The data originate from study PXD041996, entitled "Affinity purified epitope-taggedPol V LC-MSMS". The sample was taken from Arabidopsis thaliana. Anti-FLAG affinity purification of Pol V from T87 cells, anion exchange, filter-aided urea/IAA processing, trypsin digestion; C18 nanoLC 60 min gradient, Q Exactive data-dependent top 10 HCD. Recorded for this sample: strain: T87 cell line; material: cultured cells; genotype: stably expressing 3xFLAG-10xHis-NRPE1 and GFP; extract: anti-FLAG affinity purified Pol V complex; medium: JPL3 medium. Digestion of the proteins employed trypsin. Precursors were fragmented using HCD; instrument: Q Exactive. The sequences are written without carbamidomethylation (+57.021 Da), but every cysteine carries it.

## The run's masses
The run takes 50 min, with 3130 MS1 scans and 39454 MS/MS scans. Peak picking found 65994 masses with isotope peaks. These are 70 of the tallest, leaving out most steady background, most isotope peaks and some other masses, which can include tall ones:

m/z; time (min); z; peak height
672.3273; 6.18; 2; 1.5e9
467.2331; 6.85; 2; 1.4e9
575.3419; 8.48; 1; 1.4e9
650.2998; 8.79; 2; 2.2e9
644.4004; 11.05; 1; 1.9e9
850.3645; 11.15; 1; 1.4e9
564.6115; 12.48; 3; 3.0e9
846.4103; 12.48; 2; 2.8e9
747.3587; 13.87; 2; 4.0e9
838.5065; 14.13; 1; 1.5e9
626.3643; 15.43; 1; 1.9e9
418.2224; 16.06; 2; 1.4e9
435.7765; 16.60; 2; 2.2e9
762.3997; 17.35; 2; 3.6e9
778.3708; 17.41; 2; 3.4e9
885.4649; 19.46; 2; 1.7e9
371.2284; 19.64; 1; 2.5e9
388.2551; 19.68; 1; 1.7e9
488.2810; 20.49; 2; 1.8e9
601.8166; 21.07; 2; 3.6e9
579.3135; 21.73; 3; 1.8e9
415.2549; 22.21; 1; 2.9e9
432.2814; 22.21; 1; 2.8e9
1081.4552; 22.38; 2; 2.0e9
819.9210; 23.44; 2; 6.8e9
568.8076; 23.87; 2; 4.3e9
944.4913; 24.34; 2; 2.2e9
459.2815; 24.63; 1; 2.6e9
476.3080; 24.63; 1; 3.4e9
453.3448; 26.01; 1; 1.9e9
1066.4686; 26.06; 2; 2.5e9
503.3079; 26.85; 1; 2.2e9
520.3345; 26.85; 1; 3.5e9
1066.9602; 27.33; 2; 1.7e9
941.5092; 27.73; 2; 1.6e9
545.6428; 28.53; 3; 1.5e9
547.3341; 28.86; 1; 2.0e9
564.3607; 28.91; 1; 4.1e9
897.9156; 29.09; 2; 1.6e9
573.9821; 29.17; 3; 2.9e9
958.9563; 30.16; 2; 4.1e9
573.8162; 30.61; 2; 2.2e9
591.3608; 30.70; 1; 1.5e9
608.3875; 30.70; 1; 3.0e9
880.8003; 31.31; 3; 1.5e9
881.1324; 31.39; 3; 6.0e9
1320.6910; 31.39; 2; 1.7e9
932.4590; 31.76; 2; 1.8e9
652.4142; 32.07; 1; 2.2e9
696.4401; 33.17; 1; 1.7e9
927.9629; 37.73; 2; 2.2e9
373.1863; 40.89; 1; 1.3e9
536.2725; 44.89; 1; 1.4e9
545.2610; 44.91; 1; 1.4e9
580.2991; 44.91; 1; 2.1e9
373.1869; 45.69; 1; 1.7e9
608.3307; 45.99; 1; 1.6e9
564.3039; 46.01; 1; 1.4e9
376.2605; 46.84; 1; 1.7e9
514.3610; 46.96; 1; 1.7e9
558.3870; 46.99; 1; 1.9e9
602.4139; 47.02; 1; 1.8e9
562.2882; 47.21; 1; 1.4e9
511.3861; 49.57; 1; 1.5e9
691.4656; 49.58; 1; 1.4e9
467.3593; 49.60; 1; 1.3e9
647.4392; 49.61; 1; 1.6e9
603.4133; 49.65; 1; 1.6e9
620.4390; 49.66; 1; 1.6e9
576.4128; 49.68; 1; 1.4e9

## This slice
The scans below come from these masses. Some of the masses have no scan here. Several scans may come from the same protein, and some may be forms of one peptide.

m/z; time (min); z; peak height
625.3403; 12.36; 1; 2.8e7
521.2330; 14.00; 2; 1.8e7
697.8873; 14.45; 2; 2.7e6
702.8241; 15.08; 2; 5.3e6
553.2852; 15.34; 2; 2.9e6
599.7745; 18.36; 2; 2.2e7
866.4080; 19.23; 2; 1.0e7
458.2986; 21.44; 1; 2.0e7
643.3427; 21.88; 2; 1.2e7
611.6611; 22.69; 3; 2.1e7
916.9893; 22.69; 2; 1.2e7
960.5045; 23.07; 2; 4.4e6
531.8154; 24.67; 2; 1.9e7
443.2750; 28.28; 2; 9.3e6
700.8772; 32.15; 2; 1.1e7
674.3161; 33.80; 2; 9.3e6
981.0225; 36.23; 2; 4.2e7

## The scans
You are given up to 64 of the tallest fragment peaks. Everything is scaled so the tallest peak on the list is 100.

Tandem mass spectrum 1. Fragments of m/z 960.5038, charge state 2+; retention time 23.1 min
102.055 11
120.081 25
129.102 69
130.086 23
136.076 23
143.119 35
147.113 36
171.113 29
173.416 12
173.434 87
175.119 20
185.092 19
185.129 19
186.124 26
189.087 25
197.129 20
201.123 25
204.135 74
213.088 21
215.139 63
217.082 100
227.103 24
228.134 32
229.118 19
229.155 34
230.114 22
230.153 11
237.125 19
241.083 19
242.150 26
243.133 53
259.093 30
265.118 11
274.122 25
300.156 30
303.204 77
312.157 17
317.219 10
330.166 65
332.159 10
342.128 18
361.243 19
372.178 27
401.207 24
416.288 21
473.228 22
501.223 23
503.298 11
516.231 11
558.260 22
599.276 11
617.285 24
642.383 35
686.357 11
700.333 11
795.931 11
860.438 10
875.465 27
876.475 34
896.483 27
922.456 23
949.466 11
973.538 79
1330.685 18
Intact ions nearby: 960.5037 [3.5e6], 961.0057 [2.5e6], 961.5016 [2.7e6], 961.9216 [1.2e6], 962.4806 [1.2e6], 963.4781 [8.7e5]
Suggested sequence: SELADTTTKPFSPEIVGK
Assignment confidence: 0.99
Protein: Carbamoyl phosphate synthase arginine-specific large chain, chloroplastic (CARB, Q42601)
Peak annotations: 102.055: Imm-E; 120.081: Imm-F; 129.102: y1-H2O; 130.086: y1-NH3; 147.113: y1; 186.124: y2-H2O; 189.087: a2; 204.135: y2; 217.082: b2; 300.156: int LAD; 303.204: y3; 312.157: b3-H2O; 330.166: b3; 332.159: int PFS; 401.207: b4; 416.288: y4; 516.231: b5; 558.260: int PFSPE; 599.276: b6-H2O; 617.285: b6; 642.383: y6; 795.931: y15^2; 973.538: y9

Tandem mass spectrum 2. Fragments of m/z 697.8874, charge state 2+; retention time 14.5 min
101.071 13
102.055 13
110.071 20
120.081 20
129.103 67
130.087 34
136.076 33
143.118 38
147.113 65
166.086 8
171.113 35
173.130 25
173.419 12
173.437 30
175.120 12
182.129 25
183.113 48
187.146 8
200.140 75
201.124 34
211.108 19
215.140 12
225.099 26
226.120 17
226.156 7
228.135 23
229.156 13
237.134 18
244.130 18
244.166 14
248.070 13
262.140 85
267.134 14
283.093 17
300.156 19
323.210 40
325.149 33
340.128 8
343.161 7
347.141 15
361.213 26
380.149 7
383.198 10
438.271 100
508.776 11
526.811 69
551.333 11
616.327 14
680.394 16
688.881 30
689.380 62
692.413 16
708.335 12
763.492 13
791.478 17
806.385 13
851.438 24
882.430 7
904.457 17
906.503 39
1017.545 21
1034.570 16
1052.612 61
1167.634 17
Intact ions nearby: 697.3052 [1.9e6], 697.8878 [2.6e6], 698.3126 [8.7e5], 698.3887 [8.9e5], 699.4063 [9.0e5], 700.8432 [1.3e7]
Suggested sequence: QVDPERPVLVDK
Assignment confidence: 0.80
Not ruled out: other - 0.20
Protein: Carbamoyl phosphate synthase arginine-specific large chain, chloroplastic (CARB, Q42601), if the peptide is right
Peak annotations: 101.071: a1; 102.055: Imm-E; 129.103: y1-H2O; 130.087: y1-NH3; 147.113: y1; 200.140: a2; 211.108: b2-NH3; 228.135: b2; 244.130: y2-H2O; 262.140: y2; 325.149: b3-H2O; 343.161: b3; 361.213: y3; 508.776: b9-H2O^2; 526.811: y9^2; 616.327: b11-NH3^2; 688.881: precursor-H2O^2; 689.380: precursor-NH3^2; 692.413: int PERPVL; 708.335: b6-NH3; 904.457: b8-NH3; 1017.545: b9-NH3; 1034.570: b9; 1052.612: y9; 1167.634: y10

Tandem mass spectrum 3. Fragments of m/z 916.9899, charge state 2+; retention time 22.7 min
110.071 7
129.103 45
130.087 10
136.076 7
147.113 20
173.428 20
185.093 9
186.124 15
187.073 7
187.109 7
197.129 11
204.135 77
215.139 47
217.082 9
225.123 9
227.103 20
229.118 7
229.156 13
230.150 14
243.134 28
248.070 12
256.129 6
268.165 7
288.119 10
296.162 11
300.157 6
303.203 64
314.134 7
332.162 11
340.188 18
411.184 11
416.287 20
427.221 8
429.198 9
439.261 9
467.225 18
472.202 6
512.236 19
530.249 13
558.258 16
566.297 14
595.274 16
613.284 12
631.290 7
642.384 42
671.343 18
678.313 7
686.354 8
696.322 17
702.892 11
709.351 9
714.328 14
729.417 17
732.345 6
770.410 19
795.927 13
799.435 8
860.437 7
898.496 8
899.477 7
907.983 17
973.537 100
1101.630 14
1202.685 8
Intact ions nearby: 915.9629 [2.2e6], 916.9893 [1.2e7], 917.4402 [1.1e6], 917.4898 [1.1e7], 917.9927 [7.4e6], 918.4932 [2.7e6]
Against scan 1, the neutral mass is about 87.03 Da lighter. Recurring here: scan 1's y1, y2, y3, y4, y6, y9 and y15^2. Moved by the same mass: that scan's b3 to 243.134 (b2 here), b5 to 429.198 (b4 here), b6 to 530.249 (b5 here).
Suggested sequence: ELADTTTKPFSPEIVGK
Assignment confidence: 0.99
Protein: Carbamoyl phosphate synthase arginine-specific large chain, chloroplastic (CARB, Q42601)
Peak annotations: 129.103: y1-H2O; 130.087: y1-NH3; 147.113: y1; 185.093: int SP; 186.124: y2-H2O; 187.073: int AD; 187.109: y2-NH3; 204.135: y2; 215.139: a2; 217.082: int DT; 225.123: b2-H2O; 227.103: int PE; 230.150: int TK; 243.134: b2; 288.119: int ADT; 296.162: b3-H2O; 300.157: int LAD; 303.203: y3; 314.134: int SPE; 332.162: int PFS; 340.188: int PEI; 411.184: b4-H2O; 416.287: y4; 427.221: int SPEI; 429.198: b4; 512.236: b5-H2O; 530.249: b5; 558.258: int PFSPE; 613.284: b6-H2O; 631.290: b6; 642.384: y6; 671.343: int PFSPEI; 702.892: y13^2; 709.351: b13^2; 714.328: b7-H2O; 729.417: y7; 732.345: b7; 795.927: y15^2; 860.437: b8; 907.983: precursor-H2O^2; 973.537: y9; 1101.630: y10; 1202.685: y11

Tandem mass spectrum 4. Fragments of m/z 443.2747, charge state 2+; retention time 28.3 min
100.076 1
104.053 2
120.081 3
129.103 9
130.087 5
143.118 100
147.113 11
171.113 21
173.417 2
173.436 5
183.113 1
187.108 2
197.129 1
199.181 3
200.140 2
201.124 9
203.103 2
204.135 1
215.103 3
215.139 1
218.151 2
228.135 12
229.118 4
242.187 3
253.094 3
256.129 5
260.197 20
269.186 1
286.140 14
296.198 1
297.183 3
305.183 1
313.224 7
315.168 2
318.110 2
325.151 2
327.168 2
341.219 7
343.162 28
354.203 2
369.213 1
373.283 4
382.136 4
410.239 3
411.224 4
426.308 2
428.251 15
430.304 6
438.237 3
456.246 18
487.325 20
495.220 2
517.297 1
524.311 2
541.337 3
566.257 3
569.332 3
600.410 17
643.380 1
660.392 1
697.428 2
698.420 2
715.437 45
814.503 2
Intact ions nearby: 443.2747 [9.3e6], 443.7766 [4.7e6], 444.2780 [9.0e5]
Suggested sequence: AVDLGGLLK
Assignment confidence: 0.99
Protein: ADP-glucose phosphorylase (At5g18200, Q9FK51)
Peak annotations: 129.103: y1-H2O; 130.087: y1-NH3; 143.118: a2; 147.113: y1; 171.113: b2; 187.108: int VD-CO; 201.124: int DL-CO; 215.103: int VD; 228.135: int LGG; 229.118: int DL; 242.187: y2-H2O; 260.197: y2; 286.140: b3; 341.219: int LGGL; 343.162: int DLGG; 373.283: y3; 428.251: a5; 430.304: y4; 438.237: b5-H2O; 456.246: b5; 487.325: y5; 600.410: y6; 697.428: y7-H2O; 715.437: y7; 814.503: y8

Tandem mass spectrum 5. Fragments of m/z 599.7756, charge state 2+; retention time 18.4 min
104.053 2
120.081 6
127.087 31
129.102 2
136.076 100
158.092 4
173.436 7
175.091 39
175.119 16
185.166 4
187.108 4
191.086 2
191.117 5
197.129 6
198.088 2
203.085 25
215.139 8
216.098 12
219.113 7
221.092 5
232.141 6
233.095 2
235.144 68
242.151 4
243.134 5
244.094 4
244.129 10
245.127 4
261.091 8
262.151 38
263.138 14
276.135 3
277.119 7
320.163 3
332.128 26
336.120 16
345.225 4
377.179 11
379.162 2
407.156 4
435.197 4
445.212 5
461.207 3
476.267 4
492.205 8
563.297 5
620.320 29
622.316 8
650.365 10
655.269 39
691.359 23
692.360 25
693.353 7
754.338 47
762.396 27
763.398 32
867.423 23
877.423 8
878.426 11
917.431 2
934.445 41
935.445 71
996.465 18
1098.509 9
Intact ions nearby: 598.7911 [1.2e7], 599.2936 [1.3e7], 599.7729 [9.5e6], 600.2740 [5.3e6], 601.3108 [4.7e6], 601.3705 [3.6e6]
Suggested sequence: AMEIVYDDSR
Assignment confidence: 0.99
Protein: Carbamoyl phosphate synthase arginine-specific large chain, chloroplastic (CARB, Q42601)
Peak annotations: 104.053: Imm-M; 136.076: Imm-Y; 158.092: y1-NH3; 175.091: a2; 175.119: y1; 203.085: b2; 215.139: int EI-CO; 233.095: int ME-CO; 243.134: int EI; 245.127: y2-NH3; 261.091: int ME; 262.151: y2; 332.128: b3; 377.179: y3; 445.212: b4; 492.205: y4; 655.269: y5; 754.338: y6; 867.423: y7; 996.465: y8
Apparently also in the isolation window: VYGDAAGSMLGR/2 at m/z 598.79, with 232.141: y2; 263.138: b2; 320.163: b3; 345.225: y3; 476.267: y4; 563.297: y5; 620.320: y6; 691.359: y7; 762.396: y8; 877.423: y9; 934.445: y10

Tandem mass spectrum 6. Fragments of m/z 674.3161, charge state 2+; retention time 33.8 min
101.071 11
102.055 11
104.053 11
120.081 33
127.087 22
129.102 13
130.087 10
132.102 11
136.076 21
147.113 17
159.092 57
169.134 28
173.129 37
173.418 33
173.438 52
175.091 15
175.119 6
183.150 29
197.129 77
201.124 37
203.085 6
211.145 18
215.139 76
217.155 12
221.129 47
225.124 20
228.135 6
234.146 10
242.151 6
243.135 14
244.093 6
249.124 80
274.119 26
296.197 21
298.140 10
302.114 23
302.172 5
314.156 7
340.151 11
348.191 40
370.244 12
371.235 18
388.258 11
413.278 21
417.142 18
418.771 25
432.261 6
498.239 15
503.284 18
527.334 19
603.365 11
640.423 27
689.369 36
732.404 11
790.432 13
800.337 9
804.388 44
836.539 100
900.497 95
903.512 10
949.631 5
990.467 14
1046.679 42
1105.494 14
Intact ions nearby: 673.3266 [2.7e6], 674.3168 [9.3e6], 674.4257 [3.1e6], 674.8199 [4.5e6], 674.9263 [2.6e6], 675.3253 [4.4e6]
Suggested sequence: ELDWDWDQLK
Assignment confidence: 0.99
Protein: Carbamoyl phosphate synthase arginine-specific large chain, chloroplastic (CARB, Q42601)
Peak annotations: 101.071: Imm-Q; 102.055: a1; 129.102: y1-H2O; 130.087: y1-NH3; 147.113: y1; 159.092: Imm-W; 215.139: a2; 225.124: b2-H2O; 243.135: b2; 340.151: b3-H2O; 370.244: y3-H2O; 371.235: y3-NH3; 388.258: y3; 417.142: int DWD; 503.284: y4; 689.369: y5; 804.388: y6; 990.467: y7; 1105.494: y8

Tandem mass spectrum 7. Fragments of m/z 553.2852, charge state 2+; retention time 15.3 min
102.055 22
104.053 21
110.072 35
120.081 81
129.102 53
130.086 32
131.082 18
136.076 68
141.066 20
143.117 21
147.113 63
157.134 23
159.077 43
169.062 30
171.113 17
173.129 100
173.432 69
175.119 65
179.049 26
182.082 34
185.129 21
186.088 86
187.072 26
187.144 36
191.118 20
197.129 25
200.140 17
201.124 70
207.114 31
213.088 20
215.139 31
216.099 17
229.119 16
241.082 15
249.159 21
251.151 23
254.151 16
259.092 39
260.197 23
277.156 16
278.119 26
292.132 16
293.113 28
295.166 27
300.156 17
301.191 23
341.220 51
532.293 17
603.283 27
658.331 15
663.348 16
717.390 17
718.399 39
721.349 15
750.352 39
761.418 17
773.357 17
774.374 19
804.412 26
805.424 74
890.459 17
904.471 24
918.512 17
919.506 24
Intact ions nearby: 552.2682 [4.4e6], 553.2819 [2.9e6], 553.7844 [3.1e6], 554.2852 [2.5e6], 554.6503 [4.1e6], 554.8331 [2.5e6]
Suggested sequence: TGGEQEMLIK
Assignment confidence: 0.90
Protein: DExH-box ATP-dependent RNA helicase DExH1 (At2g35920, F4ILR7)
Peak annotations: 102.055: Imm-E; 104.053: Imm-M; 129.102: y1-H2O; 130.086: y1-NH3; 131.082: a2; 141.066: b2-H2O; 147.113: y1; 159.077: b2; 216.099: b3; 260.197: y2; 761.418: y6; 890.459: y7

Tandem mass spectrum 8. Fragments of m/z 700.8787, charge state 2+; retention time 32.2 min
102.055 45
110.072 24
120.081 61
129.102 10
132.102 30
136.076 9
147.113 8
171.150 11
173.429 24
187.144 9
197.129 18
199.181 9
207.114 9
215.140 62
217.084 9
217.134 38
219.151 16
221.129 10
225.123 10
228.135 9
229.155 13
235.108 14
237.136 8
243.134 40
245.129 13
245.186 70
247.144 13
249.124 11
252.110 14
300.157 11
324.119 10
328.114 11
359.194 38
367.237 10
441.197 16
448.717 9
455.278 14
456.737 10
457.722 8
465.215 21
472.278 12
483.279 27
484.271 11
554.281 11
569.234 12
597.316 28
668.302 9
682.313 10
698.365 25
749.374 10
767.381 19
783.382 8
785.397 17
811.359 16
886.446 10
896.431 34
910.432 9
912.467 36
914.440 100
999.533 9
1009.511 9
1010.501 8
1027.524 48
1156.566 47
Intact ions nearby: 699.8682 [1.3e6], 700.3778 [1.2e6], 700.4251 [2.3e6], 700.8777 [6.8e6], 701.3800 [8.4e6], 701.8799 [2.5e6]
Suggested sequence: FVVHNTSELELL
Assignment confidence: 0.99
Protein: Large ribosomal subunit protein eL32z (RPL32A, P49211)
Peak annotations: 102.055: Imm-E; 110.072: Imm-H; 120.081: Imm-F; 132.102: y1; 215.140: int EL-CO; 217.084: int SE; 219.151: a2; 225.123: int EL-H2O; 237.136: int VH; 243.134: int EL; 245.186: y2; 247.144: b2; 252.110: int HN; 448.717: b8-H2O^2; 457.722: b8^2; 597.316: b5; 698.365: b6; 767.381: b7-H2O; 785.397: b7; 886.446: a8; 896.431: b8-H2O; 914.440: b8; 999.533: a9; 1009.511: b9-H2O; 1010.501: b9-NH3; 1027.524: b9; 1156.566: b10

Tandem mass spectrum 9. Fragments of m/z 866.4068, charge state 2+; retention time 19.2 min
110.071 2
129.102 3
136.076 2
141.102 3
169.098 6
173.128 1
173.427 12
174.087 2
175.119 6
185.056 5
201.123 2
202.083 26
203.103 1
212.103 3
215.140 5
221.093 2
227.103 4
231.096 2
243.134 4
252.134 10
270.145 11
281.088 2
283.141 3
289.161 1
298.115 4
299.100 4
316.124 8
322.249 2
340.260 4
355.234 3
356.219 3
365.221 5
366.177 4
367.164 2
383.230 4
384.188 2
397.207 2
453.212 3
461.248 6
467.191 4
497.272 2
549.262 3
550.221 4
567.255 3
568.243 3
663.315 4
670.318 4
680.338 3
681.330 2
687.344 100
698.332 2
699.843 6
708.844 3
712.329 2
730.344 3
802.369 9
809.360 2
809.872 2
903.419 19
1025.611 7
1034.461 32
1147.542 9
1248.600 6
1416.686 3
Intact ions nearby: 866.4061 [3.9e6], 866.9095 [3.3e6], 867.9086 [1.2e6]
Suggested sequence: NSNPATIMTDPETANR
Assignment confidence: 0.99
Protein: Carbamoyl phosphate synthase arginine-specific large chain, chloroplastic (CARB, Q42601)
Peak annotations: 141.102: int PA-CO; 169.098: int PA; 174.087: a2; 175.119: y1; 185.056: b2-NH3; 202.083: b2; 203.103: int ET-CO; 212.103: int NP; 215.140: int TI; 227.103: int PE; 231.096: int ET; 252.134: int PAT-H2O; 270.145: int PAT; 283.141: int NPA; 289.161: y2; 298.115: b3-H2O; 299.100: b3-NH3; 316.124: b3; 383.230: int PATI; 384.188: int NPAT; 461.248: y4; 467.191: b5-NH3; 567.255: b6-H2O; 568.243: b6-NH3; 670.318: y6-NH3; 680.338: b7-H2O; 687.344: y6; 699.843: y13-H2O^2; 708.844: y13^2; 802.369: y7; 903.419: y8; 1034.461: y9; 1147.542: y10; 1248.600: y11; 1416.686: y13

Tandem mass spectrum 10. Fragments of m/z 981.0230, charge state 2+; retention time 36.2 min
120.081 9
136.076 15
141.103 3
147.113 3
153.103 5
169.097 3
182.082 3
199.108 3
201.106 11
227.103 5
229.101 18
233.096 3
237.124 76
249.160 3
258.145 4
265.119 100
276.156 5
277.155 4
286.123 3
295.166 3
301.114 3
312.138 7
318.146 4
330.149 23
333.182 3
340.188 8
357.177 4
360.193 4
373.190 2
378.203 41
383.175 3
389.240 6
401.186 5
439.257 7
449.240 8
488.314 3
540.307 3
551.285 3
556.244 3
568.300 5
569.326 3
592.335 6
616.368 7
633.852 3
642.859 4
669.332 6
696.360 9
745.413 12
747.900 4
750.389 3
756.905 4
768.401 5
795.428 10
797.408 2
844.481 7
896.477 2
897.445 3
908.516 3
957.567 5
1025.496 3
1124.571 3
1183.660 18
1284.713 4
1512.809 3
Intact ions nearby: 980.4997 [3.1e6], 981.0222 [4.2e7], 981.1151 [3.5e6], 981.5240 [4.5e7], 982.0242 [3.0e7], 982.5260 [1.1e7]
Suggested sequence: TYIAPMTPELVEQVIEK
Assignment confidence: 0.99
Protein: Carbamoyl phosphate synthase arginine-specific large chain, chloroplastic (CARB, Q42601)
Peak annotations: 136.076: Imm-Y; 141.103: int AP-CO; 147.113: y1; 169.097: int AP; 199.108: int TP; 201.106: int PM-CO; 227.103: int PE; 229.101: int PM; 233.096: int MT; 237.124: a2; 249.160: int YI-CO; 258.145: y2-H2O; 265.119: b2; 276.156: y2; 277.155: int YI; 312.138: int PMT-H2O; 330.149: int PMT; 340.188: int PEL; 357.177: int VEQ; 360.193: b3-H2O; 378.203: b3; 389.240: y3; 401.186: int APMT; 439.257: int PELV; 449.240: b4; 488.314: y4; 556.244: int PMTPE; 568.300: int PELVE; 592.335: y10^2; 616.368: y5; 633.852: y11-H2O^2; 642.859: y11^2; 669.332: int PMTPEL; 696.360: int PELVEQ; 745.413: y6; 747.900: y13-H2O^2; 756.905: y13^2; 844.481: y7; 957.567: y8; 1183.660: y10; 1284.713: y11; 1512.809: y13

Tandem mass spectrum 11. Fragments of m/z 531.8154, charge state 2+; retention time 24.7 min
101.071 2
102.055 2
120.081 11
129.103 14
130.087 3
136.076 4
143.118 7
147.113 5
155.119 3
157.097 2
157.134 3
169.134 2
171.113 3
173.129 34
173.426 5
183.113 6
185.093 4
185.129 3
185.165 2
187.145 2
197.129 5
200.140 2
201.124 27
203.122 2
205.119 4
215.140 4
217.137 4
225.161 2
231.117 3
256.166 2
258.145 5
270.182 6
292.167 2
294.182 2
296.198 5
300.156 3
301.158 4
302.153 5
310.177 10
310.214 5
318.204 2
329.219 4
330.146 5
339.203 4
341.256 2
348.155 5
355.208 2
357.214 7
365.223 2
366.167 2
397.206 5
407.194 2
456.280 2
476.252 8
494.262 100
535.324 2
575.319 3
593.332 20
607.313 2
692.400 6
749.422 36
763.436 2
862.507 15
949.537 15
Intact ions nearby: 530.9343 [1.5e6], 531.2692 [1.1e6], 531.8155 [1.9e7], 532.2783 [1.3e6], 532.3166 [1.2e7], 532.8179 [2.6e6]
Suggested sequence: ISLGVVPSYK
Assignment confidence: 0.99
Protein: Carbamoyl phosphate synthase arginine-specific large chain, chloroplastic (CARB, Q42601)
Peak annotations: 129.103: y1-H2O; 130.087: y1-NH3; 136.076: Imm-Y; 143.118: int LG-CO; 147.113: y1; 157.097: int GV; 169.134: int VP-CO; 171.113: int LG; 173.129: a2; 183.113: b2-H2O; 185.093: int PS; 197.129: int VP; 201.124: b2; 256.166: int GVV; 258.145: int SLG; 270.182: int LGV; 292.167: y2-H2O; 296.198: b3-H2O; 310.177: y2; 330.146: int PSY-H2O; 348.155: int PSY; 357.214: int SLGV; 397.206: y3; 476.252: y4-H2O; 494.262: y4; 575.319: y5-H2O; 593.332: y5; 692.400: y6; 749.422: y7; 862.507: y8; 949.537: y9

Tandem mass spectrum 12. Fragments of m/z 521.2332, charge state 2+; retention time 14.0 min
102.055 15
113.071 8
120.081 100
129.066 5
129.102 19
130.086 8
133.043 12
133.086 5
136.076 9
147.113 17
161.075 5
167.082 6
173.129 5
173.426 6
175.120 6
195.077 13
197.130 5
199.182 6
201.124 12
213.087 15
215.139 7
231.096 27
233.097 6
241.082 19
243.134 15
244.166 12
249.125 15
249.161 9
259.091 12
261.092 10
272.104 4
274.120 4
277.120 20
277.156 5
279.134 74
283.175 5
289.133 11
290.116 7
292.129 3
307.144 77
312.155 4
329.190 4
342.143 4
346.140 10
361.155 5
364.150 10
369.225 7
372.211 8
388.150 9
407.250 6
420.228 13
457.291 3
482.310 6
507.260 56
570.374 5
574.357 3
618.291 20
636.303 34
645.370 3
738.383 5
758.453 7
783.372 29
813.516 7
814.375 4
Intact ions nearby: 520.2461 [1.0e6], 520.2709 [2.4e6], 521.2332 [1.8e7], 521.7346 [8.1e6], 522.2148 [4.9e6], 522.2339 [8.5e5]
Suggested sequence: EEFESICK
Assignment confidence: 0.99
Protein: Carbamoyl phosphate synthase arginine-specific large chain, chloroplastic (CARB, Q42601)
Peak annotations: 102.055: a1; 120.081: Imm-F; 129.102: y1-H2O; 130.086: y1-NH3; 133.043: Imm-C(cam); 147.113: y1; 173.129: int SI-CO; 201.124: int SI; 231.096: a2; 241.082: b2-H2O; 249.125: int EF-CO; 259.091: b2; 274.120: int IC; 277.120: int EF; 289.133: y2-H2O; 290.116: y2-NH3; 307.144: y2; 346.140: int FES-H2O; 361.155: int SIC; 364.150: int FES; 388.150: b3-H2O; 420.228: y3; 507.260: y4; 618.291: y5-H2O; 636.303: y5; 783.372: y6

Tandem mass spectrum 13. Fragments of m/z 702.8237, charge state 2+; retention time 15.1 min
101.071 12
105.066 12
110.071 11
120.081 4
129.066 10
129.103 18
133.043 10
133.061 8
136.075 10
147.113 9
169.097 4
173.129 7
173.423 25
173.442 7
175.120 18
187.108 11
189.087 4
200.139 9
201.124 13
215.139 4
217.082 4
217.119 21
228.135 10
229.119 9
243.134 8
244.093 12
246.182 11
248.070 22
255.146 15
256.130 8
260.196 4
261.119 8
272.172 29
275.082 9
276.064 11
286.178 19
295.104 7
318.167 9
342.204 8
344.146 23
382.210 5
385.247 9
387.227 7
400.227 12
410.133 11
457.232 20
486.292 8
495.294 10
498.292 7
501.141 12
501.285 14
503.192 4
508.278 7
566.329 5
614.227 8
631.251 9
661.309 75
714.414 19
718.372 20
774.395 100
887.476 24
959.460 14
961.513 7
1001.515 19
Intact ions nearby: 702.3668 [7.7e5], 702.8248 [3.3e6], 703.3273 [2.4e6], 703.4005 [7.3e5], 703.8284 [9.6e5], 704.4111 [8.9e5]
Suggested sequence: GADCNIICTQPR
Assignment confidence: 0.99
Protein: DExH-box ATP-dependent RNA helicase DExH1 (At2g35920, F4ILR7)
Peak annotations: 101.071: a2; 129.066: b2; 133.043: Imm-C(cam); 175.120: y1; 200.139: int NI-CO; 228.135: int NI; 244.093: b3; 248.070: int DC-CO; 255.146: y2-NH3; 272.172: y2; 275.082: int CN; 276.064: int DC; 400.227: y3; 501.141: b5-NH3; 501.285: y4; 503.192: int DCNI; 614.227: b6-NH3; 631.251: b6; 661.309: y5; 774.395: y6; 887.476: y7; 1001.515: y8

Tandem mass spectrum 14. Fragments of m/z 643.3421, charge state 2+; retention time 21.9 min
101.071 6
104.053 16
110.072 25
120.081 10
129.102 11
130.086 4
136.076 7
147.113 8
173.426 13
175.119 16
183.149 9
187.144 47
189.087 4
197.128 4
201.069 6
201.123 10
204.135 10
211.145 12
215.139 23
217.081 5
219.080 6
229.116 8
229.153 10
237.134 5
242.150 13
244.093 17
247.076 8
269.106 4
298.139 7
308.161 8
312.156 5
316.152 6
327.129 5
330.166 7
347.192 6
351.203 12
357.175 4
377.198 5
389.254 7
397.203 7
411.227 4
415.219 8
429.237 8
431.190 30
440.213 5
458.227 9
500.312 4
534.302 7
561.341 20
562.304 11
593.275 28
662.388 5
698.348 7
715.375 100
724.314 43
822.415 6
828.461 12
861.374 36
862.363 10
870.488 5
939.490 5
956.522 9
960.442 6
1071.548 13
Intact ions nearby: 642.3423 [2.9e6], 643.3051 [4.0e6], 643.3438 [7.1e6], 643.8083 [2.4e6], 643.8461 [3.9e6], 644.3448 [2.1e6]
Suggested sequence: TLDQIPNDITR
Assignment confidence: 0.99
Protein: Carbamoyl phosphate synthase arginine-specific large chain, chloroplastic (CARB, Q42601)
Peak annotations: 101.071: Imm-Q; 175.119: y1; 187.144: a2; 197.128: b2-H2O; 215.139: b2; 312.156: b3-H2O; 327.129: int PND; 330.166: b3; 389.254: y3; 440.213: b4-H2O; 458.227: b4; 698.348: y6-NH3; 715.375: y6; 828.461: y7; 939.490: y8-NH3; 956.522: y8; 1071.548: y9

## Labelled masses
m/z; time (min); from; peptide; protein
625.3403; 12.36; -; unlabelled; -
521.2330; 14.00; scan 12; EEFESICK; CARB
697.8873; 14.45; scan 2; QVDPERPVLVDK (uncertain); CARB, if the peptide is right
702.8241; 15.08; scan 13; GADCNIICTQPR; At2g35920
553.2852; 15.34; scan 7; TGGEQEMLIK; At2g35920
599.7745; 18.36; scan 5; AMEIVYDDSR; CARB
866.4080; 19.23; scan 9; NSNPATIMTDPETANR; CARB
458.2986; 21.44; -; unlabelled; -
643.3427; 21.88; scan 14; TLDQIPNDITR; CARB
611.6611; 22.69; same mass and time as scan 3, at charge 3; ELADTTTKPFSPEIVGK; CARB
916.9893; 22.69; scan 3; ELADTTTKPFSPEIVGK; CARB
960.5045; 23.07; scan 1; SELADTTTKPFSPEIVGK; CARB
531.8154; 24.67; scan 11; ISLGVVPSYK; CARB
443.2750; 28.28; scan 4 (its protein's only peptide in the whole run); AVDLGGLLK; At5g18200 (rests on one peptide)
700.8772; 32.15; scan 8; FVVHNTSELELL; RPL32A
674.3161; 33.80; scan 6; ELDWDWDQLK; CARB
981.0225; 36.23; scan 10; TYIAPMTPELVEQVIEK; CARB

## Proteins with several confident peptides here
- Scans 1, 3, 5, 6, 9, 10, 11, 12 and 14: 9 peptides of Carbamoyl phosphate synthase arginine-specific large chain, chloroplastic (CARB, Q42601). These scans cover residues 77-94, 139-171, 278-285, 423-433, 507-516, 609-618 and 827-836 of its 1187 residues. Scan 2 may belong here too.
- Scans 7 and 13: 2 peptides of DExH-box ATP-dependent RNA helicase DExH1 (At2g35920, F4ILR7). These scans cover residues 76-85 and 275-286 of its 995 residues.